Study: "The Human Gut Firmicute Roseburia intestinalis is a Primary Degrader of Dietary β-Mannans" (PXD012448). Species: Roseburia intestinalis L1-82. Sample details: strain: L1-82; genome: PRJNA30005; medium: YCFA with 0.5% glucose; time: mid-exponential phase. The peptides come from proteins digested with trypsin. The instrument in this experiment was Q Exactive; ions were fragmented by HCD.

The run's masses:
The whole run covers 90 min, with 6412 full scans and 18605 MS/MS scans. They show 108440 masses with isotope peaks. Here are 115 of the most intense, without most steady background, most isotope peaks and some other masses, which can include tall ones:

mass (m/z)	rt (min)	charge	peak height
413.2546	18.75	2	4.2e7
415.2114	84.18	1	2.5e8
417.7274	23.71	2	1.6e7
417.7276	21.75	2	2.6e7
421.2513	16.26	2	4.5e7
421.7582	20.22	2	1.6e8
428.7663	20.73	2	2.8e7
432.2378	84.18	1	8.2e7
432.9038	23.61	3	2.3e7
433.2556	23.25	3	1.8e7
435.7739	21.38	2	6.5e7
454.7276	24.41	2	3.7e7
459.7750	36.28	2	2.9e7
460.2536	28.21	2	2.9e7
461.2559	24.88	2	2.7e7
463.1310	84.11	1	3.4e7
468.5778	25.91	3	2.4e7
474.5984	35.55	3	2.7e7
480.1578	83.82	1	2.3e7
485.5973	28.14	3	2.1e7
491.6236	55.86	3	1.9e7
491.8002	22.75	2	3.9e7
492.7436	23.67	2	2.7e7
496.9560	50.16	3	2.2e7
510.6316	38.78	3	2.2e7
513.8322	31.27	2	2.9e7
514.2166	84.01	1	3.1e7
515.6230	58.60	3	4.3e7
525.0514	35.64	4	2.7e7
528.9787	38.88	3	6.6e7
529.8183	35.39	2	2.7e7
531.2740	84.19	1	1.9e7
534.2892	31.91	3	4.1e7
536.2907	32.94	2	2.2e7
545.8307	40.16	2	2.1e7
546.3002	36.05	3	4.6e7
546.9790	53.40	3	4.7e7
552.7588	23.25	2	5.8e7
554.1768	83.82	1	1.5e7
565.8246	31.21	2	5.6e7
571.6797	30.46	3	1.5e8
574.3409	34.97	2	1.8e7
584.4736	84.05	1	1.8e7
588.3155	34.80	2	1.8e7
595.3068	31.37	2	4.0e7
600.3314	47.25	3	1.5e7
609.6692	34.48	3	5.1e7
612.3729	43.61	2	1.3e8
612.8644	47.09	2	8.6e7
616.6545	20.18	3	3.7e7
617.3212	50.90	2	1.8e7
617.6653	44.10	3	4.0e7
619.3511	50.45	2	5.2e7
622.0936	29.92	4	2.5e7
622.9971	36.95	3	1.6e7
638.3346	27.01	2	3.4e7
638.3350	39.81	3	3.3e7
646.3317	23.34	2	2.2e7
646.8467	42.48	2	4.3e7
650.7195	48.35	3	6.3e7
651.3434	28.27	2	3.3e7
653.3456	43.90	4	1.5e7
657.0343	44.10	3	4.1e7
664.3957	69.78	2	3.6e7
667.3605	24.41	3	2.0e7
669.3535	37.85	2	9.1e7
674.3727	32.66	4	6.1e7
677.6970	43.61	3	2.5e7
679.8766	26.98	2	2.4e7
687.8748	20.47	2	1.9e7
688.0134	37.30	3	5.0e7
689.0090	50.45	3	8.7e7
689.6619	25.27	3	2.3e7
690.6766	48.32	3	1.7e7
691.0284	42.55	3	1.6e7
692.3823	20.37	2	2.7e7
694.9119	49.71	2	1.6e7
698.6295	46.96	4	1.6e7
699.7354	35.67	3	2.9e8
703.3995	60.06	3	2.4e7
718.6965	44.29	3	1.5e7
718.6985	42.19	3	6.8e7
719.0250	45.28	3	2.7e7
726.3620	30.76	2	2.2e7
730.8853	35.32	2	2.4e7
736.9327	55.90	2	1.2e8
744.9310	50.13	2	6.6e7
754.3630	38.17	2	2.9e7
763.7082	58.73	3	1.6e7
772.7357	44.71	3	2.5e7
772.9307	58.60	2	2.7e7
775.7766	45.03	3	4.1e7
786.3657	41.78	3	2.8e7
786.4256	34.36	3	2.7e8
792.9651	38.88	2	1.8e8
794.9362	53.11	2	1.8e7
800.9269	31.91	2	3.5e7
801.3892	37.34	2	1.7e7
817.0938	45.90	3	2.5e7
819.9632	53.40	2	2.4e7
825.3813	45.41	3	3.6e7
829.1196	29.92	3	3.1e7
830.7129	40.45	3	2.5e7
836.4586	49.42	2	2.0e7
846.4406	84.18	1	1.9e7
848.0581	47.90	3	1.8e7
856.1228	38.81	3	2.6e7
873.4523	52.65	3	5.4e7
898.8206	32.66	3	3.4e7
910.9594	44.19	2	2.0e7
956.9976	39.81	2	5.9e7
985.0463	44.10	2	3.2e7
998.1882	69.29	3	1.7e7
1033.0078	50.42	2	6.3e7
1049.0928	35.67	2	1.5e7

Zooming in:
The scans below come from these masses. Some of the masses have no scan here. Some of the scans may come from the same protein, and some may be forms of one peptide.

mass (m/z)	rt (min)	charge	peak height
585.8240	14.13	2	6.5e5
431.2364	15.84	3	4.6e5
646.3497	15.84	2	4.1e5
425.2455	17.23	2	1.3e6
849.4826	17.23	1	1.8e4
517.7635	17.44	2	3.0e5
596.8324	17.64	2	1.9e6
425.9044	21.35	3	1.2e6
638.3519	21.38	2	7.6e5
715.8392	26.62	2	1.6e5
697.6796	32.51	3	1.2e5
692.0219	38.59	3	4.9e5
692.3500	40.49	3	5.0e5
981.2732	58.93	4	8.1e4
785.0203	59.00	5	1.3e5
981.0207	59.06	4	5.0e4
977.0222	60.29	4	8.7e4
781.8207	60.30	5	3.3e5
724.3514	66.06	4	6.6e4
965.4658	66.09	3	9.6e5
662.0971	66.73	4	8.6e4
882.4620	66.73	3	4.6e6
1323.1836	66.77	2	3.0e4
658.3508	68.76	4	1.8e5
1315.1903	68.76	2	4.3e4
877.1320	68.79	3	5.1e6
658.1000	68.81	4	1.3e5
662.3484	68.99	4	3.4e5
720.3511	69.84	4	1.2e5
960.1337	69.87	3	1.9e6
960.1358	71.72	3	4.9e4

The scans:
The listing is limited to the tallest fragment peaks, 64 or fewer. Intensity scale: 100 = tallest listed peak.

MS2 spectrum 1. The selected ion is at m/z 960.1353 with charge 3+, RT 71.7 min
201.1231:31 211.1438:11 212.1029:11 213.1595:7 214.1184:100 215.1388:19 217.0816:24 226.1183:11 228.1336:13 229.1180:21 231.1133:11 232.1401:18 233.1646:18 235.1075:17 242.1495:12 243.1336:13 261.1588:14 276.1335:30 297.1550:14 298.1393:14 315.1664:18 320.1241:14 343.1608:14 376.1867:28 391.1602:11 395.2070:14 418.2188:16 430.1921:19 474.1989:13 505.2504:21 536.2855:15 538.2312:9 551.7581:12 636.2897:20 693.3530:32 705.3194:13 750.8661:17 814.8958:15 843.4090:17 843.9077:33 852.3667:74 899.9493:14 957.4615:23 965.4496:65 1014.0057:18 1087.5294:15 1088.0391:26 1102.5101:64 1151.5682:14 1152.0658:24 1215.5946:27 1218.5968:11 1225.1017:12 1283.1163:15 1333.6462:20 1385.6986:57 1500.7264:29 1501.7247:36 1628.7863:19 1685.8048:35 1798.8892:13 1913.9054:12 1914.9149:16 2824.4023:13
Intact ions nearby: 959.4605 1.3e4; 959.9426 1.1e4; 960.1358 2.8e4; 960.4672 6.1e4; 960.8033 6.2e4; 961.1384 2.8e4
ID: NVTDFGAFIDLGGADGLLHISEMSWGR
Confidence in the match: confident
Identified fragments: 214.1184 (b2), 852.3667 (y7), 965.4496 (y8), 1102.5101 (y9), 1385.6986 (y12), 1501.7247 (y13 iso1), 1685.8048 (y16), 843.9077 (y16^2 iso1), 693.3530 (y12^2), 201.1231 (int(VT)), 276.1335 (int(FGA)), 1500.7264 (y13), 376.1867 (int(FID)), 1215.5946 (y10), 1088.0391 (y20^2 iso1), 217.0816 (int(TD)), 1152.0658 (y22^2 iso1), 505.2504 (y4), 229.1180 (int(ID)), 636.2897 (y5), 430.1921 (b4), 1628.7863 (y15), 233.1646 (int(FI-CO)), 315.1664 (b3), 1014.0057 (b20^2), 232.1401 (y2), 843.4090 (y16^2), 750.8661 (y13^2), 418.2188 (y3), 1087.5294 (y20^2), 814.8958 (y15^2), 320.1241 (int(DFG)), 261.1588 (int(FI)), 297.1550 (b3-H2O), 298.1393 (b3-NH3), 899.9493 (y17^2), 343.1608 (int(DLGG)), 1151.5682 (y22^2), 705.3194 (b7), 228.1336 (int(LGG)), 1798.8892 (y17), 1225.1017 (y23^2), 551.7581 (y9^2), 391.1602 (int(DFGA))

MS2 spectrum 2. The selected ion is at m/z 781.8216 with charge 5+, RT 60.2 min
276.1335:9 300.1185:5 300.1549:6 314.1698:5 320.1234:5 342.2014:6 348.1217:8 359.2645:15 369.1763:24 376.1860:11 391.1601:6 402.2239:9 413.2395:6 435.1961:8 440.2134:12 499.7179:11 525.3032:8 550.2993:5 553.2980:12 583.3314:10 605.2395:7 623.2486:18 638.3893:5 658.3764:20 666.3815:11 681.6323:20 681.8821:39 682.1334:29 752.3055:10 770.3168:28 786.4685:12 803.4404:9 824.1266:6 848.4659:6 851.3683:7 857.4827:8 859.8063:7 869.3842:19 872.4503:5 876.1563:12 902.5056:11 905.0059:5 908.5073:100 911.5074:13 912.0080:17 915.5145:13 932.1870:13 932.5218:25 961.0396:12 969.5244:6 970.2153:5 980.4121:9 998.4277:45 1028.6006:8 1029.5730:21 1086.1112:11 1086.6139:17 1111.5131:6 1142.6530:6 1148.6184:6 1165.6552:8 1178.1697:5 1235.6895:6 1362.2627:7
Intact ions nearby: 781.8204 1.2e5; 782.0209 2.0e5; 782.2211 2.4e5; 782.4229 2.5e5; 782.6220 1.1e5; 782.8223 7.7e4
ID: MTDFGAFVELAPGVDALLHVSQIAKEHIEKPSDVLK
Confidence in the match: confident
Identified fragments: 908.5073 (y25^3), 998.4277 (b9), 770.3168 (b7), 932.5218 (y26^3 iso1), 369.1763 (int(PGVD)), 1029.5730 (y18^2), 658.3764 (y6), 869.3842 (b8), 623.2486 (b6), 912.0080 (y16^2 iso1), 1086.6139 (y19^2 iso1), 359.2645 (y3), 932.1870 (y26^3), 911.5074 (y16^2), 915.5145 (y8), 961.0396 (y17^2), 876.1563 (y24^3), 440.2134 (int(PGVDA)), 553.2980 (int(PGVDAL)), 786.4685 (y7), 902.5056 (y16-H2O^2), 1086.1112 (y19^2), 376.1860 (int(FVE)), 752.3055 (b7-H2O), 583.3314 (y10^2), 276.1335 (int(FGA)), 980.4121 (b9-H2O), 348.1217 (b3), 1028.6006 (y9), 1165.6552 (y10), 851.3683 (b8-H2O), 1362.2627 (y25^2), 605.2395 (b6-H2O), 1111.5131 (b10), 824.1266 (y22^3), 300.1549 (int(DAL)), 391.1601 (int(DFGA)), 1142.6530 (y20^2), 342.2014 (int(VEL)), 413.2395 (int(VELA)), 1235.6895 (y22^2), 320.1234 (a3), 1178.1697 (y21^2), 314.1698 (int(ELA)), 300.1185 (int(PSD))

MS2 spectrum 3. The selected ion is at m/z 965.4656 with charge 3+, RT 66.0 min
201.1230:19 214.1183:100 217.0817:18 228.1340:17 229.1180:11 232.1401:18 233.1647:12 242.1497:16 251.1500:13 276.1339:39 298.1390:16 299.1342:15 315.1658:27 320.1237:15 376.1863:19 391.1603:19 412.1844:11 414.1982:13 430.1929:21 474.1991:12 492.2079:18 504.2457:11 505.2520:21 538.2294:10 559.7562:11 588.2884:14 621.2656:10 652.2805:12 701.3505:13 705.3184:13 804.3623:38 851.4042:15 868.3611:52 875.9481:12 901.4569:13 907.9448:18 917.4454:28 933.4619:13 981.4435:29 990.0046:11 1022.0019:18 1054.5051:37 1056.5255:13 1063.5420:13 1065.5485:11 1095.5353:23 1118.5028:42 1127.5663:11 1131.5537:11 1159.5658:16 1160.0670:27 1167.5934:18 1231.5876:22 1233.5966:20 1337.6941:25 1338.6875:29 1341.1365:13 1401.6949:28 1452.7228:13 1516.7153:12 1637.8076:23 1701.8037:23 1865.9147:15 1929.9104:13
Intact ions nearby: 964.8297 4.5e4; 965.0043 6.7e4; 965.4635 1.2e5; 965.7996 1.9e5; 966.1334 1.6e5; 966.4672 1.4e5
Relative to scan 1, this peptide measures about 15.99 Da heavier. Shared peaks include scan 1's b2, b3, b4, b7, y2 and y4. Shifted by that mass, divided by the ion's charge: that scan's y5 to 652.2805, y7 to 868.3611, y8 to 981.4435, y9 to 1118.5028, y9^2 to 559.7562.
ID: NVTDFGAFIDLGGADGLLHISEM[Oxidation]SWGR
Confidence in the match: confident
Identified fragments: 214.1183 (b2), 868.3611 (y7), 1118.5028 (y9), 276.1339 (int(FGA)), 804.3623 (y7-CH4SO), 1054.5051 (y9-CH4SO), 981.4435 (y8), 1338.6875 (y12-CH4SO iso1), 917.4454 (y8-CH4SO), 1401.6949 (y12), 315.1658 (b3), 1160.0670 (y22^2 iso1), 1337.6941 (y12-CH4SO), 1637.8076 (y16-CH4SO), 1701.8037 (y16), 1095.5353 (y20^2), 1231.5876 (y10), 505.2520 (y4), 430.1929 (b4), 376.1863 (int(FID)), 201.1230 (int(VT)), 391.1603 (int(DFGA)), 232.1401 (y2), 1022.0019 (y19^2), 907.9448 (y17^2), 1167.5934 (y10-CH4SO), 217.0817 (int(TD)), 228.1340 (int(LGG)), 298.1390 (b3-NH3), 1159.5658 (y22^2), 320.1237 (int(DFG)), 851.4042 (y16^2), 1865.9147 (y18-CH4SO), 588.2884 (y5-CH4SO), 1341.1365 (y25^2), 701.3505 (y12^2), 705.3184 (b7), 1063.5420 (y20-CH4SO^2), 1929.9104 (y18), 1452.7228 (y13-CH4SO), 251.1500 (int(LH)), 875.9481 (y17-CH4SO^2), 1516.7153 (y13), 652.2805 (y5), 229.1180 (int(ID)), 559.7562 (y9^2), 990.0046 (y19-CH4SO^2), 412.1844 (b4-H2O), 1127.5663 (y22-CH4SO^2)

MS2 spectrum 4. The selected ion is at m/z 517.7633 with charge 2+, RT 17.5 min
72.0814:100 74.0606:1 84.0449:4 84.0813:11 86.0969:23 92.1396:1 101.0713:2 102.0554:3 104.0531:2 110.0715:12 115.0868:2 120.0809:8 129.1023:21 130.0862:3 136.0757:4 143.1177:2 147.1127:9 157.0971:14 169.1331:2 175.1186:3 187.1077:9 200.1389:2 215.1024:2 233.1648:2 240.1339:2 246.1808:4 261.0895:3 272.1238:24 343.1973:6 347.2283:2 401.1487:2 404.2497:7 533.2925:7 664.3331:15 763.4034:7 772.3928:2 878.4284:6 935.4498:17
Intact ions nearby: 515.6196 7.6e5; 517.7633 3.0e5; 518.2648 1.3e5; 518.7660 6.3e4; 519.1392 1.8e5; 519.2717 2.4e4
ID: VGDVMEGTVK
Confidence in the match: confident
Identified fragments: 72.0814 (V immonium), 272.1238 (b3), 129.1023 (a2), 935.4498 (y9), 664.3331 (y6), 157.0971 (b2), 84.0813 (K-NH3 immonium), 187.1077 (int(DV-CO)), 147.1127 (y1), 533.2925 (y5), 404.2497 (y4), 763.4034 (y7), 878.4284 (y8), 84.0449 (E-H2O immonium), 246.1808 (y2), 102.0554 (E immonium), 130.0862 (y1-NH3), 261.0895 (int(ME)), 347.2283 (y3), 215.1024 (int(DV)), 104.0531 (M immonium), 74.0606 (T immonium)

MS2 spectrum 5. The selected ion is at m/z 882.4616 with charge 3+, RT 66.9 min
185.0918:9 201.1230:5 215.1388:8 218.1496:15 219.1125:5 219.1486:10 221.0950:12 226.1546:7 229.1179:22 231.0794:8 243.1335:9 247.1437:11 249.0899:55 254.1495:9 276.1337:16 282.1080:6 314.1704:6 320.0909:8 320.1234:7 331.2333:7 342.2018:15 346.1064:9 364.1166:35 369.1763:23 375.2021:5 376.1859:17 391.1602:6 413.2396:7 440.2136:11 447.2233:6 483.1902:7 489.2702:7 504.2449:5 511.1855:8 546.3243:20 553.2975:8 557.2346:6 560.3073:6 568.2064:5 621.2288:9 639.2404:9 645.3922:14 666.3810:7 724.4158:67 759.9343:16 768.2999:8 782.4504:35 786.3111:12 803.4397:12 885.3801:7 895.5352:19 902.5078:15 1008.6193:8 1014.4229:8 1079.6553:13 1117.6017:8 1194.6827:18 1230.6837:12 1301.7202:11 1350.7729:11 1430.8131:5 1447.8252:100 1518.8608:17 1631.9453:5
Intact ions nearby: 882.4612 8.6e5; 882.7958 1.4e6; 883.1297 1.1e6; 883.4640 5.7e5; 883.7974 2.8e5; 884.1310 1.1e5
ID: M[Oxidation]TDFGAFVELAPGVDALLHVSQIAK
Confidence in the match: confident
Identified fragments: 1447.8252 (y14), 724.4158 (y14^2), 249.0899 (b2), 364.1166 (b3), 782.4504 (y7), 369.1763 (int(PGVD)), 229.1179 (int(VE)), 546.3243 (y5), 895.5352 (y8), 1194.6827 (y11), 1518.8608 (y15), 376.1859 (int(FVE)), 276.1337 (int(FGA)), 759.9343 (y15^2), 218.1496 (y2), 342.2018 (int(VEL)), 645.3922 (y6), 1079.6553 (y10), 221.0950 (a2), 786.3111 (b7), 247.1437 (int(FV)), 440.2136 (int(PGVDA)), 1350.7729 (y13), 219.1486 (int(FV-CO)), 346.1064 (b3-H2O), 639.2404 (b6), 185.0918 (b2-CH4SO), 621.2288 (b6-H2O), 254.1495 (int(PGV)), 243.1335 (int(EL)), 1014.4229 (b9), 511.1855 (b4), 1008.6193 (y9), 553.2975 (int(PGVDAL)), 768.2999 (b7-H2O), 215.1388 (int(EL-CO)), 231.0794 (b2-H2O), 483.1902 (a4), 320.1234 (int(DFG)), 413.2396 (int(VELA)), 489.2702 (int(FVEL)), 885.3801 (b8), 331.2333 (y3), 314.1704 (int(ELA)), 391.1602 (int(DFGA)), 447.2233 (int(AFVE)), 219.1125 (int(AF)), 201.1230 (y2-NH3), 1631.9453 (y16), 375.2021 (int(GAFV)), 568.2064 (b5)

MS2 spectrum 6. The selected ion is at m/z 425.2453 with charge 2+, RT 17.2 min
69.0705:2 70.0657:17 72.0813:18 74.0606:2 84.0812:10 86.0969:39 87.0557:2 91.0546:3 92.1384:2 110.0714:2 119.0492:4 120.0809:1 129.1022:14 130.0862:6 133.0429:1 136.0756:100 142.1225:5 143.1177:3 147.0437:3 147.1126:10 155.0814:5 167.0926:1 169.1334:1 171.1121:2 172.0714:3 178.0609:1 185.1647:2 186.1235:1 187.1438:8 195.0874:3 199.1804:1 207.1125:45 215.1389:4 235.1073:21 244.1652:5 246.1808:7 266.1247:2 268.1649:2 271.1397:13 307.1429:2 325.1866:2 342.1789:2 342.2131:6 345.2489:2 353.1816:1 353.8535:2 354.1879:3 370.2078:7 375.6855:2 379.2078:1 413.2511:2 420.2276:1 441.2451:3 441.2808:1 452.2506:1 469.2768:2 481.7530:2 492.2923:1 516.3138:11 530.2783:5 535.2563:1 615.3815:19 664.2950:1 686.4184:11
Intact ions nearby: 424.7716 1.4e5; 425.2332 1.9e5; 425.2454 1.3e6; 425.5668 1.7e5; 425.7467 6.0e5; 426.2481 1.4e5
ID: YAVGNVVK
Confidence in the match: confident
Identified fragments: 136.0756 (Y immonium), 207.1125 (a2), 235.1073 (b2), 615.3815 (y6), 72.0813 (V immonium), 129.1022 (y1-H2O), 271.1397 (int(VGN)), 686.4184 (y7), 516.3138 (y5), 147.1126 (y1), 84.0812 (K-NH3 immonium), 370.2078 (int(VGNV)), 246.1808 (y2), 130.0862 (y1-NH3), 172.0714 (int(GN)), 143.1177 (int(AV-CO)), 87.0557 (N immonium), 345.2489 (y3), 171.1121 (int(AV)), 342.1789 (int(AVGN)), 441.2808 (y4-H2O)

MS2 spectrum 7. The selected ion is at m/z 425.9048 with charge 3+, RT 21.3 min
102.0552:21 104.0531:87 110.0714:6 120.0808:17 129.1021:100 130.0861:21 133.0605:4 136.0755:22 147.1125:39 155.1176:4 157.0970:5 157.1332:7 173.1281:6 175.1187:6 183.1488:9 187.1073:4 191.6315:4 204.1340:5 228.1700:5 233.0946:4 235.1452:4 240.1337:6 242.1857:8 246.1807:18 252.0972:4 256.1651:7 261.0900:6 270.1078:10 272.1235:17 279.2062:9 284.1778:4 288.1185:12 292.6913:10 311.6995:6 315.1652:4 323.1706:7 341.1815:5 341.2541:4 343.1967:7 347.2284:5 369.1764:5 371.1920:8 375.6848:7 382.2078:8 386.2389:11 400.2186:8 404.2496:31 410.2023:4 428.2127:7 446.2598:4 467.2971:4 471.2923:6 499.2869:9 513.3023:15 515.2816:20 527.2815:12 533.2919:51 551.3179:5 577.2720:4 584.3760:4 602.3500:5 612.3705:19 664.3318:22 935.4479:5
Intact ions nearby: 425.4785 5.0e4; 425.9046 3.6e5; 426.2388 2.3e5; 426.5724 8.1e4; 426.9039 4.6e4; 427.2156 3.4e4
Against scan 4, this peptide measures about 241.18 Da heavier. Recurring here: that scan's y1, y2, y3, y4, y5, y6 and y9. Shifted by that mass: scan 4's b3 to 513.3023 (b5 here).
ID: IKVGDVMEGTVK
Confidence in the match: confident
Identified fragments: 129.1021 (y1-H2O), 104.0531 (M immonium), 533.2919 (y5), 147.1125 (y1), 404.2496 (y4), 664.3318 (y6), 130.0861 (y1-NH3), 102.0552 (E immonium), 515.2816 (y5-H2O), 612.3705 (b6), 246.1807 (y2), 272.1235 (int(VGD)), 513.3023 (b5), 288.1185 (int(EGT)), 386.2389 (y4-H2O), 270.1078 (int(EGT-H2O)), 371.1920 (int(VGDV)), 400.2186 (int(KVGD)), 242.1857 (b2), 382.2078 (y7^2), 428.2127 (b8-NH3^2), 261.0900 (int(ME)), 347.2284 (y3), 935.4479 (y9), 157.0970 (int(VG)), 228.1700 (y2-H2O), 341.2541 (b3), 233.0946 (int(ME-CO)), 584.3760 (a6)

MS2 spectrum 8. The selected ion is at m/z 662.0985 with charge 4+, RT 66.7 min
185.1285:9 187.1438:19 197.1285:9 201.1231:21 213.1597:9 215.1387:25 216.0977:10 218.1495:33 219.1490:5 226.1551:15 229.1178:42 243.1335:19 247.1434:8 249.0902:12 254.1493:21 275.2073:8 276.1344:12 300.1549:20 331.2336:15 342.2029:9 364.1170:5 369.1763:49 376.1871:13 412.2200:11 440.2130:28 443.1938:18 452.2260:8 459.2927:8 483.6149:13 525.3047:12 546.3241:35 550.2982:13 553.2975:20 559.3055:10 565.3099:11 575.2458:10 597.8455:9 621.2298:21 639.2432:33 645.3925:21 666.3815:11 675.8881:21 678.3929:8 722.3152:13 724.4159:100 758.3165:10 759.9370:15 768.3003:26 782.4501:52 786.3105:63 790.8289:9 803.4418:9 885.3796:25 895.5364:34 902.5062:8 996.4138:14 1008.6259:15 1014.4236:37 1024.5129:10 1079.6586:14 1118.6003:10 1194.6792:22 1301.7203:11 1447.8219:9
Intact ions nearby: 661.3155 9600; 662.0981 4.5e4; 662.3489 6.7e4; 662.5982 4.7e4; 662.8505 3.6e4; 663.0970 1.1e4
Same neutral mass as scan 5, in a different charge state and at about the same time. The peaks in common include scan 5's y7, y8, y9, y10, y11, y14, y14^2 and y15^2.
ID: M[Oxidation]TDFGAFVELAPGVDALLHVSQIAK
Confidence in the match: confident
Identified fragments: 724.4159 (y14^2), 786.3105 (b7), 782.4501 (y7), 369.1763 (int(PGVD)), 229.1178 (int(VE)), 1014.4236 (b9), 546.3241 (y5), 895.5364 (y8), 639.2432 (b6), 218.1495 (y2), 440.2130 (int(PGVDA)), 768.3003 (b7-H2O), 215.1387 (int(EL-CO)), 885.3796 (b8), 1194.6792 (y11), 201.1231 (y2-NH3), 675.8881 (y13^2), 621.2298 (b6-H2O), 254.1493 (int(PGV)), 645.3925 (y6), 553.2975 (int(PGVDAL)), 300.1549 (int(DAL)), 243.1335 (int(EL)), 759.9370 (y15^2), 331.2336 (y3), 1008.6259 (y9), 1079.6586 (y10), 996.4138 (b9-H2O), 376.1871 (int(FVE)), 722.3152 (b7-CH4SO), 249.0902 (b2), 276.1344 (int(FGA)), 575.2458 (b6-CH4SO), 216.0977 (int(SQ)), 758.3165 (a7), 185.1285 (int(LA)), 597.8455 (y11^2), 1447.8219 (y14), 342.2029 (int(VEL)), 459.2927 (y4), 452.2260 (int(HVSQ)), 247.1434 (int(FV)), 364.1170 (b3), 219.1490 (int(FV-CO))

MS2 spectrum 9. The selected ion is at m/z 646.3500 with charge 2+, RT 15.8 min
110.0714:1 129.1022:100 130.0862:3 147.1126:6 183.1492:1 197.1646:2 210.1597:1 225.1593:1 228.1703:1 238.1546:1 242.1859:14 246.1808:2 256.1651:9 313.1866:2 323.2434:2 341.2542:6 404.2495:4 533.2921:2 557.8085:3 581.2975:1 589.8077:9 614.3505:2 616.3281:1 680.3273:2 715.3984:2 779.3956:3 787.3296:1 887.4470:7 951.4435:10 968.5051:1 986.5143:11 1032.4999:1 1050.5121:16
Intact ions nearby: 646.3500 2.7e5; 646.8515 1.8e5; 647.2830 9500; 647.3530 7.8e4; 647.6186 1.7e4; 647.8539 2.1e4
Compared with scan 7, this peptide measures about 15.99 Da heavier. Shared peaks include that scan's b2, b3, y1, y2, y4 and y5. Shifted by that mass: that scan's y6 to 680.3273, y9 to 951.4435.
ID: IKVGDVM[Oxidation]EGTVK
Confidence in the match: confident
Identified fragments: 129.1022 (y1-H2O), 1050.5121 (y10), 242.1859 (b2), 986.5143 (y10-CH4SO), 951.4435 (y9), 589.8077 (y11^2), 887.4470 (y9-CH4SO), 147.1126 (y1), 341.2542 (b3), 404.2495 (y4), 130.0862 (y1-NH3), 557.8085 (y11-CH4SO^2), 779.3956 (y7), 246.1808 (y2), 614.3505 (precursor-CH4SO^2), 323.2434 (b3-H2O), 680.3273 (y6), 533.2921 (y5), 715.3984 (y7-CH4SO), 616.3281 (y6-CH4SO), 1032.4999 (y10-H2O), 228.1703 (y2-H2O), 225.1593 (b2-NH3), 581.2975 (y11-NH3^2)

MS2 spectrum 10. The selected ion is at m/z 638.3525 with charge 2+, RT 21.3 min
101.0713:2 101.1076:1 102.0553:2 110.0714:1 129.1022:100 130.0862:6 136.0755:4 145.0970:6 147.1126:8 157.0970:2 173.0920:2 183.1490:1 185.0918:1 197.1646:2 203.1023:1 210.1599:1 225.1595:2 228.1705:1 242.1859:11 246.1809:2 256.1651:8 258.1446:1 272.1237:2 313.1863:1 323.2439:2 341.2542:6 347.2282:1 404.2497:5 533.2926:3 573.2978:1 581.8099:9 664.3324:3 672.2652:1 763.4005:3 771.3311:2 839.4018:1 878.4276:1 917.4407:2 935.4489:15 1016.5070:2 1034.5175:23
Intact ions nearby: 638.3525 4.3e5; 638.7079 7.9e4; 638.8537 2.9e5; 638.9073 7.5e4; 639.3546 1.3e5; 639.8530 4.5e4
Same neutral mass as scan 7, at another charge and at about the same time. The peaks in common include scan 7's b3, y1, y2, y3, y4, y5, y6 and y9.
ID: IKVGDVMEGTVK
Confidence in the match: confident
Identified fragments: 129.1022 (y1-H2O), 1034.5175 (y10), 935.4489 (y9), 242.1859 (b2), 581.8099 (y11^2), 147.1126 (y1), 130.0862 (y1-NH3), 341.2542 (b3), 404.2497 (y4), 763.4005 (y7), 664.3324 (y6), 533.2926 (y5), 102.0553 (E immonium), 272.1237 (int(VGD)), 1016.5070 (y10-H2O), 246.1809 (y2), 917.4407 (y9-H2O), 225.1595 (b2-NH3), 157.0970 (int(VG)), 323.2439 (b3-H2O), 228.1705 (y2-H2O), 347.2282 (y3), 258.1446 (int(GTV)), 878.4276 (y8), 101.1076 (K immonium), 573.2978 (y11-NH3^2)

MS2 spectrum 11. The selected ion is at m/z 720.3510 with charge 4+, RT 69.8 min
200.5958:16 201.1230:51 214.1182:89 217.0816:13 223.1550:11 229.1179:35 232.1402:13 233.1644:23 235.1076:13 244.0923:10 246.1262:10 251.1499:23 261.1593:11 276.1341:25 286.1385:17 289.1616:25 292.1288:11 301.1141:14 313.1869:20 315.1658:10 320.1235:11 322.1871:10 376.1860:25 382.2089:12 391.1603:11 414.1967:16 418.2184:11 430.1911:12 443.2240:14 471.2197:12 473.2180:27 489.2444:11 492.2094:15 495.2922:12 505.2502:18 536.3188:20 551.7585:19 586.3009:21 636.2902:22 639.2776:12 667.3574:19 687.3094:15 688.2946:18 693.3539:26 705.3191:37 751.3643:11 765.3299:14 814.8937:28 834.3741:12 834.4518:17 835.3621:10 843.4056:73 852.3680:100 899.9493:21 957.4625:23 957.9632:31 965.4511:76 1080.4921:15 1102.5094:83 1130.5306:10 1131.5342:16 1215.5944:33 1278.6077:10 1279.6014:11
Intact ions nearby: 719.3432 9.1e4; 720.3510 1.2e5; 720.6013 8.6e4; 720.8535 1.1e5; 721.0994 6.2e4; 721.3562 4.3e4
The same neutral mass as scan 1, at another charge, but 2 min earlier. The peaks in common include scan 1's y8, y9, y9^2, y10, y12^2, y15^2, y16^2 and y17^2.
ID: NVTDFGAFIDLGGADGLLHISEMSWGR
Confidence in the match: confident
Identified fragments: 852.3680 (y7), 214.1182 (b2), 1102.5094 (y9), 965.4511 (y8), 843.4056 (y16^2), 201.1230 (int(VT)), 705.3191 (b7), 229.1179 (int(ID)), 1215.5944 (y10), 957.9632 (b19^2 iso1), 814.8937 (y15^2), 693.3539 (y12^2), 276.1341 (int(FGA)), 376.1860 (int(FID)), 251.1499 (int(LH)), 233.1644 (int(FI-CO)), 957.4625 (b19^2), 636.2902 (y5), 899.9493 (y17^2), 551.7585 (y9^2), 505.2502 (y4), 688.2946 (b7-NH3), 286.1385 (int(DLG)), 1080.4921 (b10), 687.3094 (b7-H2O), 765.3299 (y6), 301.1141 (int(GGAD)), 232.1402 (y2), 217.0816 (int(TD)), 834.3741 (b8-H2O), 430.1911 (b4), 320.1235 (int(DFG)), 391.1603 (int(DFGA)), 261.1593 (int(FI)), 223.1550 (int(LH-CO)), 418.2184 (y3), 244.0923 (int(GAD)), 835.3621 (b8-NH3), 315.1658 (b3)

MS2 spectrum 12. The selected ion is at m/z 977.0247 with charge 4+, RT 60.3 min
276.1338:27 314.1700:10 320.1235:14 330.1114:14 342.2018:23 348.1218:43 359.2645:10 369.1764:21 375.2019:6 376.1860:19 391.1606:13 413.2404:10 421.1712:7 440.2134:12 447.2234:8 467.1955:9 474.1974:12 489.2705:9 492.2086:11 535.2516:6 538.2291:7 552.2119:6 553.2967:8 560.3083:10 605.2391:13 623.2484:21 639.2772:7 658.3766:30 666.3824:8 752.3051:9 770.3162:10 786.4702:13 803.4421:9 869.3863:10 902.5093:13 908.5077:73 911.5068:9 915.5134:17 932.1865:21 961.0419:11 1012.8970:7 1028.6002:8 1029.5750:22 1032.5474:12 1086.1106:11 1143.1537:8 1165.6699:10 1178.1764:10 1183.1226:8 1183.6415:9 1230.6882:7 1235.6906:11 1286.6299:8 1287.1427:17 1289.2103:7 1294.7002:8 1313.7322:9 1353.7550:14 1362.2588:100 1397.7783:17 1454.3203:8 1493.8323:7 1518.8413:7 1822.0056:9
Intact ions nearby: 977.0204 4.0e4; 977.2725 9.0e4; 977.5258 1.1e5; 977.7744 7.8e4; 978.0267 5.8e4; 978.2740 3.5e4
The same neutral mass as scan 2, at another charge and at about the same time. The peaks in common include that scan's y17^2, y18^2, y19^2, y21^2, y22^2, y25^2, y25^3 and y26^3.
ID: MTDFGAFVELAPGVDALLHVSQIAKEHIEKPSDVLK
Confidence in the match: confident
Identified fragments: 1362.2588 (y25^2), 908.5077 (y25^3), 348.1218 (b3), 658.3766 (y6), 276.1338 (int(FGA)), 342.2018 (int(VEL)), 1029.5750 (y18^2), 932.1865 (y26^3), 369.1764 (int(PGVD)), 623.2484 (b6), 376.1860 (int(FVE)), 915.5134 (y8), 1397.7783 (y26^2), 330.1114 (b3-H2O), 320.1235 (a3), 1353.7550 (y25-NH3^2), 786.4702 (y7), 605.2391 (b6-H2O), 391.1606 (int(DFGA)), 902.5093 (y16-H2O^2), 440.2134 (int(PGVDA)), 1235.6906 (y22^2), 1086.1106 (y19^2), 961.0419 (y17^2), 770.3162 (b7), 413.2404 (int(VELA)), 1178.1764 (y21^2), 314.1700 (int(ELA)), 359.2645 (y3), 869.3863 (b8), 1822.0056 (y16), 1313.7322 (y24^2), 489.2705 (int(FVEL)), 752.3051 (b7-H2O), 911.5068 (y16^2), 1028.6002 (y9), 553.2967 (int(PGVDAL)), 1294.7002 (y11), 1454.3203 (y27^2), 447.2234 (int(AFVE)), 1518.8413 (y28^2), 1493.8323 (y13), 421.1712 (int(TDFG)), 1012.8970 (y28^3), 375.2019 (int(GAFV)), 552.2119 (b5)

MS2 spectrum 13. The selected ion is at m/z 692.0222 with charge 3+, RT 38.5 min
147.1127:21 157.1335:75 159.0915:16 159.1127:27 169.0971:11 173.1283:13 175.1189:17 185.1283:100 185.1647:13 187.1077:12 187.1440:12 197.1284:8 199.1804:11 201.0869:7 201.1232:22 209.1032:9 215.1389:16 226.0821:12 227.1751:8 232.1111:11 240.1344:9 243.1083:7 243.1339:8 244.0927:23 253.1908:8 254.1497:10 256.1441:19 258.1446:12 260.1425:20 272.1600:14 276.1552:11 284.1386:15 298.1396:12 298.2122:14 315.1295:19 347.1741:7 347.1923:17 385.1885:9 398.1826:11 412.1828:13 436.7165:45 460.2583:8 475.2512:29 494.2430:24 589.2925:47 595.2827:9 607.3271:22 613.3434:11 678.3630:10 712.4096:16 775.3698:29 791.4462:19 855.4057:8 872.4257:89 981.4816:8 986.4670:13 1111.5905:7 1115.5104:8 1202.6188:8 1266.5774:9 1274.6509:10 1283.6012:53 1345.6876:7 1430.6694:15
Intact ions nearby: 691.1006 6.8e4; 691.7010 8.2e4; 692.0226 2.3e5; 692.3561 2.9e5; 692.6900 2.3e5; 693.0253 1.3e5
ID: IALSMKFPAENPWNGAAEK
Confidence in the match: confident
Identified fragments: 185.1283 (b2), 872.4257 (y8), 157.1335 (a2), 1283.6012 (y12), 589.2925 (y6), 436.7165 (y8^2), 475.2512 (y5), 775.3698 (y7), 494.2430 (int(SMKF)), 244.0927 (int(EN)), 201.1232 (int(LS)), 147.1127 (y1), 260.1425 (int(MK)), 791.4462 (b7), 315.1295 (int(AEN)), 256.1441 (int(PW-CO)), 347.1923 (y3), 159.0915 (W immonium), 284.1386 (int(PW)), 1430.6694 (y13), 298.2122 (b3), 272.1600 (int(ALS)), 986.4670 (y9), 173.1283 (int(LS-CO)), 412.1828 (int(PAEN)), 298.1396 (int(PAE)), 226.0821 (int(EN-H2O)), 258.1446 (y2-H2O), 169.0971 (int(PA)), 398.1826 (int(NPW)), 276.1552 (y2), 254.1497 (int(ALS-H2O)), 1266.5774 (y12-NH3), 460.2583 (int(LSMK)), 1202.6188 (b11), 1115.5104 (y10), 855.4057 (y8-NH3), 201.0869 (int(AE)), 347.1741 (int(SMK)), 243.1083 (int(NGA))

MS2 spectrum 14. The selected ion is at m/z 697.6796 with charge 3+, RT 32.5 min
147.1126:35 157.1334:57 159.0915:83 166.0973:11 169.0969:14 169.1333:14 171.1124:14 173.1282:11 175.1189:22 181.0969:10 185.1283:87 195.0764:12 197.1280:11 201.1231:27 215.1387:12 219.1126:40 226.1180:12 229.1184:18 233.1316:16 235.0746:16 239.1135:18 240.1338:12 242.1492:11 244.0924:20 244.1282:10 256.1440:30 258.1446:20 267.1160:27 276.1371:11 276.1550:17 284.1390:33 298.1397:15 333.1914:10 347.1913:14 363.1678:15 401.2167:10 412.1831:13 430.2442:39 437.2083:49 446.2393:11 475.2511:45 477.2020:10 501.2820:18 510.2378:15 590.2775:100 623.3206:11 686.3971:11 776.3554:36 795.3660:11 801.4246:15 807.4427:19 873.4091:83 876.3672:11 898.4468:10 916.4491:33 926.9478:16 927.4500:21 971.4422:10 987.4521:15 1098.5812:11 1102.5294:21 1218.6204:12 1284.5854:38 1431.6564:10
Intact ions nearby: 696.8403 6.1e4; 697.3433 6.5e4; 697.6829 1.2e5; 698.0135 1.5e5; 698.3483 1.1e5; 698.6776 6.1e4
Relative to scan 13, the neutral mass is about 16.97 Da heavier. Recurring here: scan 13's b2, y1, y2, y3 and y5.
ID: IALSM[Oxidation]KFPAENPWN[Deamidated]GAAEK
Confidence in the match: confident
Identified fragments: 590.2775 (y6), 185.1283 (b2), 159.0915 (W immonium), 873.4091 (y8), 157.1334 (a2), 437.2083 (y8^2), 475.2511 (y5), 1284.5854 (y12), 776.3554 (y7), 147.1126 (y1), 284.1390 (int(PW)), 256.1440 (int(PW-CO)), 201.1231 (int(LS)), 258.1446 (y2-H2O), 244.0924 (int(EN)), 807.4427 (b7), 276.1550 (y2), 235.0746 (int(SM[Oxidation])), 363.1678 (int(SM[Oxidation]K)), 510.2378 (int(SM[Oxidation]KF)), 298.1397 (int(PAE)), 987.4521 (y9), 347.1913 (y3), 169.0969 (int(PA)), 412.1831 (int(PAEN)), 1218.6204 (b11), 276.1371 (int(M[Oxidation]K)), 173.1282 (int(LS-CO)), 1431.6564 (y13)

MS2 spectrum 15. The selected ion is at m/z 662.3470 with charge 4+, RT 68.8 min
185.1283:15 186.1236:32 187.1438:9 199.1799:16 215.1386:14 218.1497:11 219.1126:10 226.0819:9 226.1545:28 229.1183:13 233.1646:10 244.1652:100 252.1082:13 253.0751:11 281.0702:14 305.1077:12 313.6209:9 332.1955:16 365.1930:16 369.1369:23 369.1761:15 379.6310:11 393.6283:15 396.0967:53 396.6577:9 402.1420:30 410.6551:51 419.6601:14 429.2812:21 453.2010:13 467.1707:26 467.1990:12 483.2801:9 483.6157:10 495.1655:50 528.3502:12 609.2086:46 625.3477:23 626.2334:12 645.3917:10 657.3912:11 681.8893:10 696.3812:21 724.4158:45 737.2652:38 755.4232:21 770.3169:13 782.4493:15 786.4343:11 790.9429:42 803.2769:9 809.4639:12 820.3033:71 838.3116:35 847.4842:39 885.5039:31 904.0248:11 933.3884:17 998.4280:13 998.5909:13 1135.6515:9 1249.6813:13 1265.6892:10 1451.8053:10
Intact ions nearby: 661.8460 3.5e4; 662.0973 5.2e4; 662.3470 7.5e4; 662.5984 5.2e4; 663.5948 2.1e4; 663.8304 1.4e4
ID: M[Oxidation]TDFGAFVELAPGVDALLHVSQIAK with an M+1 precursor
Confidence in the match: unlikely
Alternative assignments: MTDFGAFVELAP[Oxidation]GVDALLHVSQIAK with an M+1 precursor, unlikely
The fragments leave the site open.
Identified fragments, taking the likeliest candidate: 724.4158 (y14^2), 782.4493 (y7), 218.1497 (y2), 645.3917 (y6), 483.6157 (y14^3 iso1), 483.2801 (y14^3)

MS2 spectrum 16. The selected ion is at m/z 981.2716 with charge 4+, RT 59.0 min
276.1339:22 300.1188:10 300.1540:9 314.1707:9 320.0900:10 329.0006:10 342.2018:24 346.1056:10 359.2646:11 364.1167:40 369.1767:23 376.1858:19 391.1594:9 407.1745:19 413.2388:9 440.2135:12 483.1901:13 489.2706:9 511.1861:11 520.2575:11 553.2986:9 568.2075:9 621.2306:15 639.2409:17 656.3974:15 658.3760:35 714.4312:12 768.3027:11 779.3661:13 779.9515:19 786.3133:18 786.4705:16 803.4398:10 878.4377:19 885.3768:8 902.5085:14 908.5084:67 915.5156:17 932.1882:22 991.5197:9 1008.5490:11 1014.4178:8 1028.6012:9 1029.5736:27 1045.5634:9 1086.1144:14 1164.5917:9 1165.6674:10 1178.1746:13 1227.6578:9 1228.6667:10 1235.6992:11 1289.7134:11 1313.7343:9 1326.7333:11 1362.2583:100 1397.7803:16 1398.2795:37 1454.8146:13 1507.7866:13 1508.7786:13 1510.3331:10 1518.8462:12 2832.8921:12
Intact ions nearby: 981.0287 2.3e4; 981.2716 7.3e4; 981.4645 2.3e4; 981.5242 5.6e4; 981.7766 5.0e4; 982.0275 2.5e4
ID: M[Oxidation]TDFGAFVELAPGVDALLHVSQIAKEHIEKPSDVLK with an M+1 precursor
Confidence in the match: confident
Identified fragments: 1362.2583 (y25^2), 908.5084 (y25^3), 364.1167 (b3), 1398.2795 (y26^2 iso1), 658.3760 (y6), 1029.5736 (y18^2), 342.2018 (int(VEL)), 369.1767 (int(PGVD)), 932.1882 (y26^3), 276.1339 (int(FGA)), 376.1858 (int(FVE)), 786.3133 (b7), 639.2409 (b6), 915.5156 (y8), 786.4705 (y7), 1397.7803 (y26^2), 621.2306 (b6-H2O), 902.5085 (y16-H2O^2), 1086.1144 (y19^2), 1178.1746 (y21^2), 483.1901 (a4), 440.2135 (int(PGVDA)), 1518.8462 (y28^2), 1235.6992 (y22^2), 768.3027 (b7-H2O), 359.2646 (y3), 511.1861 (b4), 300.1188 (b3-CH4SO), 1165.6674 (y10), 1510.3331 (y28-NH3^2), 346.1056 (b3-H2O), 391.1594 (int(DFGA)), 413.2388 (int(VELA)), 300.1540 (int(DAL)), 314.1707 (int(ELA)), 568.2075 (b5), 489.2706 (int(FVEL)), 1028.6012 (y9), 1313.7343 (y24^2), 553.2986 (int(PGVDAL)), 885.3768 (b8), 1014.4178 (b9)

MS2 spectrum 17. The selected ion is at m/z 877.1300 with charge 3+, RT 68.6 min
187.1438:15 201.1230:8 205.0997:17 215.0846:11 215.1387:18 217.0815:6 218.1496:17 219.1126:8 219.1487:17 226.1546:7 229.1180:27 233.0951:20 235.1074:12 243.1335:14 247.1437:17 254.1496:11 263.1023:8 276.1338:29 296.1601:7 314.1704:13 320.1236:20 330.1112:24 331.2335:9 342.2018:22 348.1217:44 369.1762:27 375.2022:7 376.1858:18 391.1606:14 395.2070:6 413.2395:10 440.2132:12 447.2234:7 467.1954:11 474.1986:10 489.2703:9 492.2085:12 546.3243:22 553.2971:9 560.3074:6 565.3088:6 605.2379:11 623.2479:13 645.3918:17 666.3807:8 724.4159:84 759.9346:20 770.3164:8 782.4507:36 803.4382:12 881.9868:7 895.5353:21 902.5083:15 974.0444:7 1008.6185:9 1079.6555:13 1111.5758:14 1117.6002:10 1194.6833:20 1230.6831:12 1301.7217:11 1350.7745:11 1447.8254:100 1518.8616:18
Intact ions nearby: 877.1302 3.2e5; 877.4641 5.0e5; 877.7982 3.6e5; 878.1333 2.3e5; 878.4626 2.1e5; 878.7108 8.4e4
Against scan 5, this peptide measures about 15.99 Da lighter. Shared peaks include scan 5's y9, y10, y11, y13, y14, y14^2, y15 and y15^2. Shifted by that mass: that scan's b2 to 233.0951, b3 to 348.1217, b6 to 623.2479, b7 to 770.3164.
ID: MTDFGAFVELAPGVDALLHVSQIAK
Confidence in the match: confident
Identified fragments: 1447.8254 (y14), 724.4159 (y14^2), 348.1217 (b3), 782.4507 (y7), 276.1338 (int(FGA)), 229.1180 (int(VE)), 369.1762 (int(PGVD)), 330.1112 (b3-H2O), 342.2018 (int(VEL)), 546.3243 (y5), 895.5353 (y8), 320.1236 (a3), 233.0951 (b2), 759.9346 (y15^2), 1194.6833 (y11), 376.1858 (int(FVE)), 1518.8616 (y15), 215.1387 (int(EL-CO)), 218.1496 (y2), 645.3918 (y6), 247.1437 (int(FV)), 219.1487 (int(FV-CO)), 205.0997 (a2), 391.1606 (int(DFGA)), 243.1335 (int(EL)), 314.1704 (int(ELA)), 623.2479 (b6), 1079.6555 (y10), 235.1074 (int(DF-CO)), 440.2132 (int(PGVDA)), 254.1496 (int(PGV)), 215.0846 (b2-H2O), 1350.7745 (y13), 605.2379 (b6-H2O), 413.2395 (int(VELA)), 331.2335 (y3), 1008.6185 (y9), 553.2971 (int(PGVDAL)), 489.2703 (int(FVEL)), 201.1230 (y2-NH3), 263.1023 (int(DF)), 219.1126 (int(AF)), 770.3164 (b7), 296.1601 (int(ELA-H2O)), 375.2022 (int(GAFV)), 447.2234 (int(AFVE)), 217.0815 (int(TD))

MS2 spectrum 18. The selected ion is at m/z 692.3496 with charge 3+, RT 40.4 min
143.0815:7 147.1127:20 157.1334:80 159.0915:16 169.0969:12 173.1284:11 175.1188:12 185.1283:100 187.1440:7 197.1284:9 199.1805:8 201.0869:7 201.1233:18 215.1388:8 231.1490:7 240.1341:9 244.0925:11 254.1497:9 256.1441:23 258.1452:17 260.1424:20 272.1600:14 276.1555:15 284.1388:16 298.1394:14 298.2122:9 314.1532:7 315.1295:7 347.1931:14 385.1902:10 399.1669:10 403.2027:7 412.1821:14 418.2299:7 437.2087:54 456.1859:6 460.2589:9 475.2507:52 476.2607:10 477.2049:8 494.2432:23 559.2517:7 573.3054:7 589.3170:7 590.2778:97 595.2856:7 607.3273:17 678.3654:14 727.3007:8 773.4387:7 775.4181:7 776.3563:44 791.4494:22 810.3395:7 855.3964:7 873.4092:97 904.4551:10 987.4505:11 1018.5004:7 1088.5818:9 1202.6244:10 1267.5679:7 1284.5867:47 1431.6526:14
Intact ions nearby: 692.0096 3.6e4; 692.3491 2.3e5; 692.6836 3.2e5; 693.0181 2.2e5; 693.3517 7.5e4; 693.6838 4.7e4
Relative to scan 13, this peptide measures about 0.98 Da heavier. Recurring here: that scan's b2, b3, b7, b11, y1, y2, y3 and y5. Shifted by that mass, divided by the ion's charge: that scan's y6 to 590.2778, y7 to 776.3563, y8 to 873.4092, y8^2 to 437.2087, y9 to 987.4505.
ID: IALSMKFPAENPWN[Deamidated]GAAEK
Confidence in the match: confident
Identified fragments: 185.1283 (b2), 873.4092 (y8), 590.2778 (y6), 157.1334 (a2), 437.2087 (y8^2), 475.2507 (y5), 1284.5867 (y12), 776.3563 (y7), 256.1441 (int(PW-CO)), 494.2432 (int(SMKF)), 791.4494 (b7), 260.1424 (int(MK)), 147.1127 (y1), 201.1233 (int(LS)), 258.1452 (y2-H2O), 159.0915 (W immonium), 284.1388 (int(PW)), 276.1555 (y2), 298.1394 (int(PAE)), 347.1931 (y3), 1431.6526 (y13), 272.1600 (int(ALS)), 412.1821 (int(PAEN)), 169.0969 (int(PA)), 244.0925 (int(EN)), 987.4505 (y9), 173.1284 (int(LS-CO)), 399.1669 (int(PWN[Deamidated])), 1202.6244 (b11), 254.1497 (int(ALS-H2O)), 1088.5818 (b10), 298.2122 (b3), 460.2589 (int(LSMK)), 418.2299 (y4), 201.0869 (int(AE)), 855.3964 (y8-H2O), 143.0815 (int(AA)), 315.1295 (int(AEN)), 773.4387 (b7-H2O), 403.2027 (int(ALSM)), 1267.5679 (y12-NH3), 456.1859 (int(PWN[Deamidated]G))

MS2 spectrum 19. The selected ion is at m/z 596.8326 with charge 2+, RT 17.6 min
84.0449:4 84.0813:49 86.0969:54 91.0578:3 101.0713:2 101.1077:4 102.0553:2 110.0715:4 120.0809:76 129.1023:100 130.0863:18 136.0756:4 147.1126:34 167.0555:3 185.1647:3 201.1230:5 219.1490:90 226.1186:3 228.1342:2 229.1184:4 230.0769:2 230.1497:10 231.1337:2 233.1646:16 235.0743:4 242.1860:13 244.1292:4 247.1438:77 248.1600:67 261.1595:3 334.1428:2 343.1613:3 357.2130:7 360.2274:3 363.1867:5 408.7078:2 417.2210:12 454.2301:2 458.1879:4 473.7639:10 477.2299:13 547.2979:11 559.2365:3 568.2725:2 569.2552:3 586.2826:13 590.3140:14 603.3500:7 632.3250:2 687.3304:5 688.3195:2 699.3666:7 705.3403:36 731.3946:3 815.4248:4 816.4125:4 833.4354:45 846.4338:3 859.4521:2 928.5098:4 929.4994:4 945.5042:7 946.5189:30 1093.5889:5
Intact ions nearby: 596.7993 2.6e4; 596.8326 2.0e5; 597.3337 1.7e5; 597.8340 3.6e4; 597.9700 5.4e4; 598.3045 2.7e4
ID: VFIKDINDTK
Confidence in the match: confident
Identified fragments: 129.1023 (y1-H2O), 219.1490 (a2), 247.1438 (b2), 120.0809 (F immonium), 248.1600 (y2), 86.0969 (L/I immonium), 84.0813 (K-NH3 immonium), 833.4354 (y7), 705.3403 (y6), 147.1126 (y1), 946.5189 (y8), 130.0863 (y1-NH3), 233.1646 (int(FI-CO)), 590.3140 (y5), 242.1860 (int(IK)), 477.2299 (y4), 417.2210 (y7^2), 547.2979 (y9^2), 473.7639 (y8^2), 230.1497 (y2-H2O), 945.5042 (b8), 603.3500 (b5), 357.2130 (int(IKD)), 201.1230 (int(DI-CO)), 687.3304 (y6-H2O), 1093.5889 (y9), 363.1867 (y3), 101.1077 (K immonium), 229.1184 (int(DI)), 929.4994 (y8-NH3), 928.5098 (y8-H2O), 244.1292 (int(KD)), 458.1879 (int(DIND)), 815.4248 (y7-H2O), 816.4125 (y7-NH3), 360.2274 (b3), 261.1595 (int(FI)), 343.1613 (int(DIN)), 408.7078 (y7-NH3^2), 231.1337 (y2-NH3), 688.3195 (y6-NH3), 230.0769 (int(ND)), 228.1342 (int(IN))

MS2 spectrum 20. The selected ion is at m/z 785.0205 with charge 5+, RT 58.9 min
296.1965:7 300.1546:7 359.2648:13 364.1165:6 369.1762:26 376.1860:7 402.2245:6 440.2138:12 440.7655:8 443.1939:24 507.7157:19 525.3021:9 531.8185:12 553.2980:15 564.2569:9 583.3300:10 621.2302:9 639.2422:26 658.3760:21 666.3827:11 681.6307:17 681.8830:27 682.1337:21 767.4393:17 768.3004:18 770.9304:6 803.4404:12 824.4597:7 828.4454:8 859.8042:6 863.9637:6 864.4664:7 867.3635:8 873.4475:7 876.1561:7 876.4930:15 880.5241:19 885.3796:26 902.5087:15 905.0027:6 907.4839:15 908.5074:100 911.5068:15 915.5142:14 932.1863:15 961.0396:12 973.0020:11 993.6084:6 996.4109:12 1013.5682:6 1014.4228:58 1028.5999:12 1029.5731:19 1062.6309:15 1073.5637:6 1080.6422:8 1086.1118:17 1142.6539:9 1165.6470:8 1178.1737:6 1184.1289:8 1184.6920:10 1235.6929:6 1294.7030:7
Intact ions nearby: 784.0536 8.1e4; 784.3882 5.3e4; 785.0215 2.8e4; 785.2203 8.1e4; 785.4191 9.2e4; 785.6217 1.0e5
Relative to scan 2, the neutral mass is about 15.99 Da heavier. Shared peaks include scan 2's y18^2, y19^2, y20^2, y21^2, y22^2, y24^3, y25^3 and y26^3. Moved by the same mass: scan 2's b3 to 364.1165, b6 to 639.2422, b8 to 885.3796, b9 to 1014.4228.
ID: M[Oxidation]TDFGAFVELAPGVDALLHVSQIAKEHIEKPSDVLK
Confidence in the match: confident
Identified fragments: 908.5074 (y25^3), 1014.4228 (b9), 639.2422 (b6), 369.1762 (int(PGVD)), 885.3796 (b8), 658.3760 (y6), 1029.5731 (y18^2), 768.3004 (b7-H2O), 1086.1118 (y19^2), 911.5068 (y16^2), 876.4930 (y24^3 iso1), 553.2980 (int(PGVDAL)), 932.1863 (y26^3), 902.5087 (y16-H2O^2), 915.5142 (y8), 359.2648 (y3), 996.4109 (b9-H2O), 961.0396 (y17^2), 440.2138 (int(PGVDA)), 1028.5999 (y9), 583.3300 (y10^2), 621.2302 (b6-H2O), 1142.6539 (y20^2), 867.3635 (b8-H2O), 1165.6470 (y10), 876.1561 (y24^3), 1294.7030 (y11), 376.1860 (int(FVE)), 300.1546 (int(DAL)), 1178.1737 (y21^2), 1235.6929 (y22^2), 364.1165 (b3)

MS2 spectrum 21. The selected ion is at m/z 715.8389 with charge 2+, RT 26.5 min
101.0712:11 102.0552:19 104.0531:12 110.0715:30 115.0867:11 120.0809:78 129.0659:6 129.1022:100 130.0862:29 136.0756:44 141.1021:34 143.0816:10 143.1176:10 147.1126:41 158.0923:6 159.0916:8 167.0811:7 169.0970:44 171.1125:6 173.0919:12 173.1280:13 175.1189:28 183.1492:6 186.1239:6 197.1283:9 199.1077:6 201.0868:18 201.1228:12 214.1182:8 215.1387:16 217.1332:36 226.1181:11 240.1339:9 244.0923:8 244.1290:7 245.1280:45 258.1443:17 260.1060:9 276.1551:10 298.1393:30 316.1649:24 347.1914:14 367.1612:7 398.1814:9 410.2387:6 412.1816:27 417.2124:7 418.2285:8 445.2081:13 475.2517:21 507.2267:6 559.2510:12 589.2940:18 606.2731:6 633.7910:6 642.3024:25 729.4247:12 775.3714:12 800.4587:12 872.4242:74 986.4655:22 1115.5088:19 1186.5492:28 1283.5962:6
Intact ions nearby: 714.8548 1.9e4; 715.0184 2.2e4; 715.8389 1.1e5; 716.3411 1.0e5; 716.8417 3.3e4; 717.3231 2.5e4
Against scan 13, the neutral mass is about 643.38 Da lighter. The peaks in common include scan 13's y3, y5, y6, y7, y8, y9, y10 and y12. Moved by the same mass: that scan's b11 to 559.2510 (b5 here).
ID: FPAENPWNGAAEK
Confidence in the match: confident
Identified fragments: 129.1022 (y1-H2O), 120.0809 (F immonium), 872.4242 (y8), 245.1280 (b2), 169.0970 (int(PA)), 147.1126 (y1), 217.1332 (a2), 141.1021 (int(PA-CO)), 298.1393 (int(PAE)), 130.0862 (y1-NH3), 1186.5492 (y11), 412.1816 (int(PAEN)), 642.3024 (y12^2), 316.1649 (b3), 986.4655 (y9), 475.2517 (y5), 102.0552 (E immonium), 1115.5088 (y10), 201.0868 (int(AE)), 589.2940 (y6), 258.1443 (y2-H2O), 347.1914 (y3), 445.2081 (b4), 559.2510 (b5), 775.3714 (y7), 173.0919 (int(AE-CO)), 101.0712 (int(GA-CO)), 115.0867 (int(AA-CO)), 143.0816 (int(AA)), 276.1551 (y2), 398.1814 (int(NPW)), 244.0923 (int(EN)), 418.2285 (y4), 159.0916 (W immonium), 417.2124 (a4), 129.0659 (int(GA)), 633.7910 (y12-NH3^2), 1283.5962 (y12)

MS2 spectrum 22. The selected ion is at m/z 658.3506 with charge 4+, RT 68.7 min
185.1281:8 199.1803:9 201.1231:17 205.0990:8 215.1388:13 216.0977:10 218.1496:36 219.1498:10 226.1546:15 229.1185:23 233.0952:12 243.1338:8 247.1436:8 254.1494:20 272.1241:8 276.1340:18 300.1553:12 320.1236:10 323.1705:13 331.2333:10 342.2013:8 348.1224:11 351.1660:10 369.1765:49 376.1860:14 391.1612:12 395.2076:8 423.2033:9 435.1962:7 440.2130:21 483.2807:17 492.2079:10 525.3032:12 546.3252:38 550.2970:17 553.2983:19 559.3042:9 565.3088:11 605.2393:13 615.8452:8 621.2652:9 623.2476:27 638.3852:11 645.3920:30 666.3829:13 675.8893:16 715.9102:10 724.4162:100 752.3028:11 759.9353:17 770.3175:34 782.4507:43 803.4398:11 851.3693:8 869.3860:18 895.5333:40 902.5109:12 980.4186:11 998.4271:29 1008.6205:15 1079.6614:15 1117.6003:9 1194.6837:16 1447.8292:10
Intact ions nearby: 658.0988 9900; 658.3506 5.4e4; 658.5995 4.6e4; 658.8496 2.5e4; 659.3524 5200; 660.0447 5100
ID: MTDFGAFVELAPGVDALLHVSQIAK with an M+1 precursor
Confidence in the match: confident
Identified fragments: 724.4162 (y14^2), 369.1765 (int(PGVD)), 782.4507 (y7), 895.5333 (y8), 546.3252 (y5), 218.1496 (y2), 770.3175 (b7), 645.3920 (y6), 998.4271 (b9), 623.2476 (b6), 229.1185 (int(VE)), 440.2130 (int(PGVDA)), 254.1494 (int(PGV)), 553.2983 (int(PGVDAL)), 869.3860 (b8), 276.1340 (int(FGA)), 759.9353 (y15^2), 483.2807 (y14^3), 201.1231 (y2-NH3), 1194.6837 (y11), 675.8893 (y13^2), 1079.6614 (y10), 1008.6205 (y9), 376.1860 (int(FVE)), 215.1388 (int(EL-CO)), 605.2393 (b6-H2O), 300.1553 (int(DAL)), 391.1612 (int(DFGA)), 233.0952 (b2), 752.3028 (b7-H2O), 348.1224 (b3), 980.4186 (b9-H2O), 331.2333 (y3), 1447.8292 (y14), 219.1498 (int(FV-CO)), 320.1236 (a3), 216.0977 (int(SQ)), 715.9102 (y14-NH3^2), 423.2033 (int(FGAF)), 205.0990 (a2), 851.3693 (b8-H2O), 342.2013 (int(VEL)), 243.1338 (int(EL)), 185.1281 (int(LA)), 247.1436 (int(FV)), 272.1241 (int(GVD))

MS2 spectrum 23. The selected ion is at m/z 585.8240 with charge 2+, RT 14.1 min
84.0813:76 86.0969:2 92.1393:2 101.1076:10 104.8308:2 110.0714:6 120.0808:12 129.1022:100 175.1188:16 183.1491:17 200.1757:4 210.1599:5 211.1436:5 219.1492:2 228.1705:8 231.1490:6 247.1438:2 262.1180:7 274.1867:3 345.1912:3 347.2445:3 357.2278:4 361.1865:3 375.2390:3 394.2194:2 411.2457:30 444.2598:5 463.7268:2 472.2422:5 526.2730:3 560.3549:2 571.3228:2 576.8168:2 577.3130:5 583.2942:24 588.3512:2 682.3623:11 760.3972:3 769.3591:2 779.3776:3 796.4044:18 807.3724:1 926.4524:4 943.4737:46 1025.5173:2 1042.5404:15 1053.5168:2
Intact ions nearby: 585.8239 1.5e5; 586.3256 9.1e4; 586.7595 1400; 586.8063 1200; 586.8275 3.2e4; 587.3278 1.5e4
ID: KVFNVGDHVR
Confidence in the match: confident
Identified fragments: 84.0813 (K-NH3 immonium), 943.4737 (y8), 411.2457 (y3), 583.2942 (y5), 796.4044 (y7), 175.1188 (y1), 1042.5404 (y9), 120.0808 (F immonium), 682.3623 (y6), 101.1076 (a1), 228.1705 (b2), 262.1180 (int(FN)), 110.0714 (H immonium), 210.1599 (b2-H2O), 577.3130 (precursor-NH3^2), 211.1436 (b2-NH3), 472.2422 (y8^2), 200.1757 (a2), 926.4524 (y8-NH3), 357.2278 (b3-H2O), 274.1867 (y2), 361.1865 (int(VFN)), 526.2730 (y4), 779.3776 (y7-NH3), 347.2445 (a3), 375.2390 (b3), 760.3972 (b7), 560.3549 (a5), 219.1492 (int(VF-CO)), 463.7268 (y8-NH3^2), 588.3512 (b5), 247.1438 (int(VF)), 571.3228 (b5-NH3), 394.2194 (y3-NH3), 576.8168 (precursor-H2O^2), 1025.5173 (y9-NH3)

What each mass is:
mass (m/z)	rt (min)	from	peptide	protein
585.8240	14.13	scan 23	KVFNVGDHVR	rps1
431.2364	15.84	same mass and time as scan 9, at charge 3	IKVGDVM[Oxidation]EGTVK	rps1
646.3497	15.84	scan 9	IKVGDVM[Oxidation]EGTVK	rps1
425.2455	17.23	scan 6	YAVGNVVK	rps1
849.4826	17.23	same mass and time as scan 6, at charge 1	YAVGNVVK	rps1
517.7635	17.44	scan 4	VGDVMEGTVK	rps1
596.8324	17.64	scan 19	VFIKDINDTK	rps1
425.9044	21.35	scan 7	IKVGDVMEGTVK	rps1
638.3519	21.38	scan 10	IKVGDVMEGTVK	rps1
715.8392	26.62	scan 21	FPAENPWNGAAEK	rps1
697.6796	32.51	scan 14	IALSM[Oxidation]KFPAENPWN[Deamidated]GAAEK	rps1
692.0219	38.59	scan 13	IALSMKFPAENPWNGAAEK	rps1
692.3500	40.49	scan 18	IALSMKFPAENPWN[Deamidated]GAAEK	rps1
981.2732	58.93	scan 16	M[Oxidation]TDFGAFVELAPGVDALLHVSQIAKEHIEKPSDVLK with an M+1 precursor	rps1
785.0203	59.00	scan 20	M[Oxidation]TDFGAFVELAPGVDALLHVSQIAKEHIEKPSDVLK	rps1
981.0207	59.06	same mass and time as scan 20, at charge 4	M[Oxidation]TDFGAFVELAPGVDALLHVSQIAKEHIEKPSDVLK	rps1
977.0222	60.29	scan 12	MTDFGAFVELAPGVDALLHVSQIAKEHIEKPSDVLK	rps1
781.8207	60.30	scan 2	MTDFGAFVELAPGVDALLHVSQIAKEHIEKPSDVLK	rps1
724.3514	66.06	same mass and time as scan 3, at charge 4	NVTDFGAFIDLGGADGLLHISEM[Oxidation]SWGR	rps1
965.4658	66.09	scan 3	NVTDFGAFIDLGGADGLLHISEM[Oxidation]SWGR	rps1
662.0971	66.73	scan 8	M[Oxidation]TDFGAFVELAPGVDALLHVSQIAK	rps1
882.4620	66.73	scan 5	M[Oxidation]TDFGAFVELAPGVDALLHVSQIAK	rps1
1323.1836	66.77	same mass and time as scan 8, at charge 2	M[Oxidation]TDFGAFVELAPGVDALLHVSQIAK	rps1
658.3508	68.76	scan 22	MTDFGAFVELAPGVDALLHVSQIAK with an M+1 precursor	rps1
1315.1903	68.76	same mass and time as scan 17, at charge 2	MTDFGAFVELAPGVDALLHVSQIAK	rps1
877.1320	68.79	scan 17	MTDFGAFVELAPGVDALLHVSQIAK	rps1
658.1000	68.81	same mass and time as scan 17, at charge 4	MTDFGAFVELAPGVDALLHVSQIAK	rps1
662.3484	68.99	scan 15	M[Oxidation]TDFGAFVELAPGVDALLHVSQIAK with an M+1 precursor (only a guess)	rps1, if the peptide is right
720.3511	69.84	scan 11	NVTDFGAFIDLGGADGLLHISEMSWGR	rps1
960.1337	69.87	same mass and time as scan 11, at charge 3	NVTDFGAFIDLGGADGLLHISEMSWGR	rps1
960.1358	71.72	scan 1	NVTDFGAFIDLGGADGLLHISEMSWGR	rps1

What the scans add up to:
- Scans 1, 2, 3, 4, 5, 6, 7, 8, 9, 10, 11, 12, 13, 14, 16, 17, 18, 19, 20, 21, 22 and 23: 10 peptides of 30S ribosomal protein S1 (rps1, C7GDH9). These scans cover residues 191-229, 235-281 and 287-322 of its 374 residues. Scan 15 may belong here too.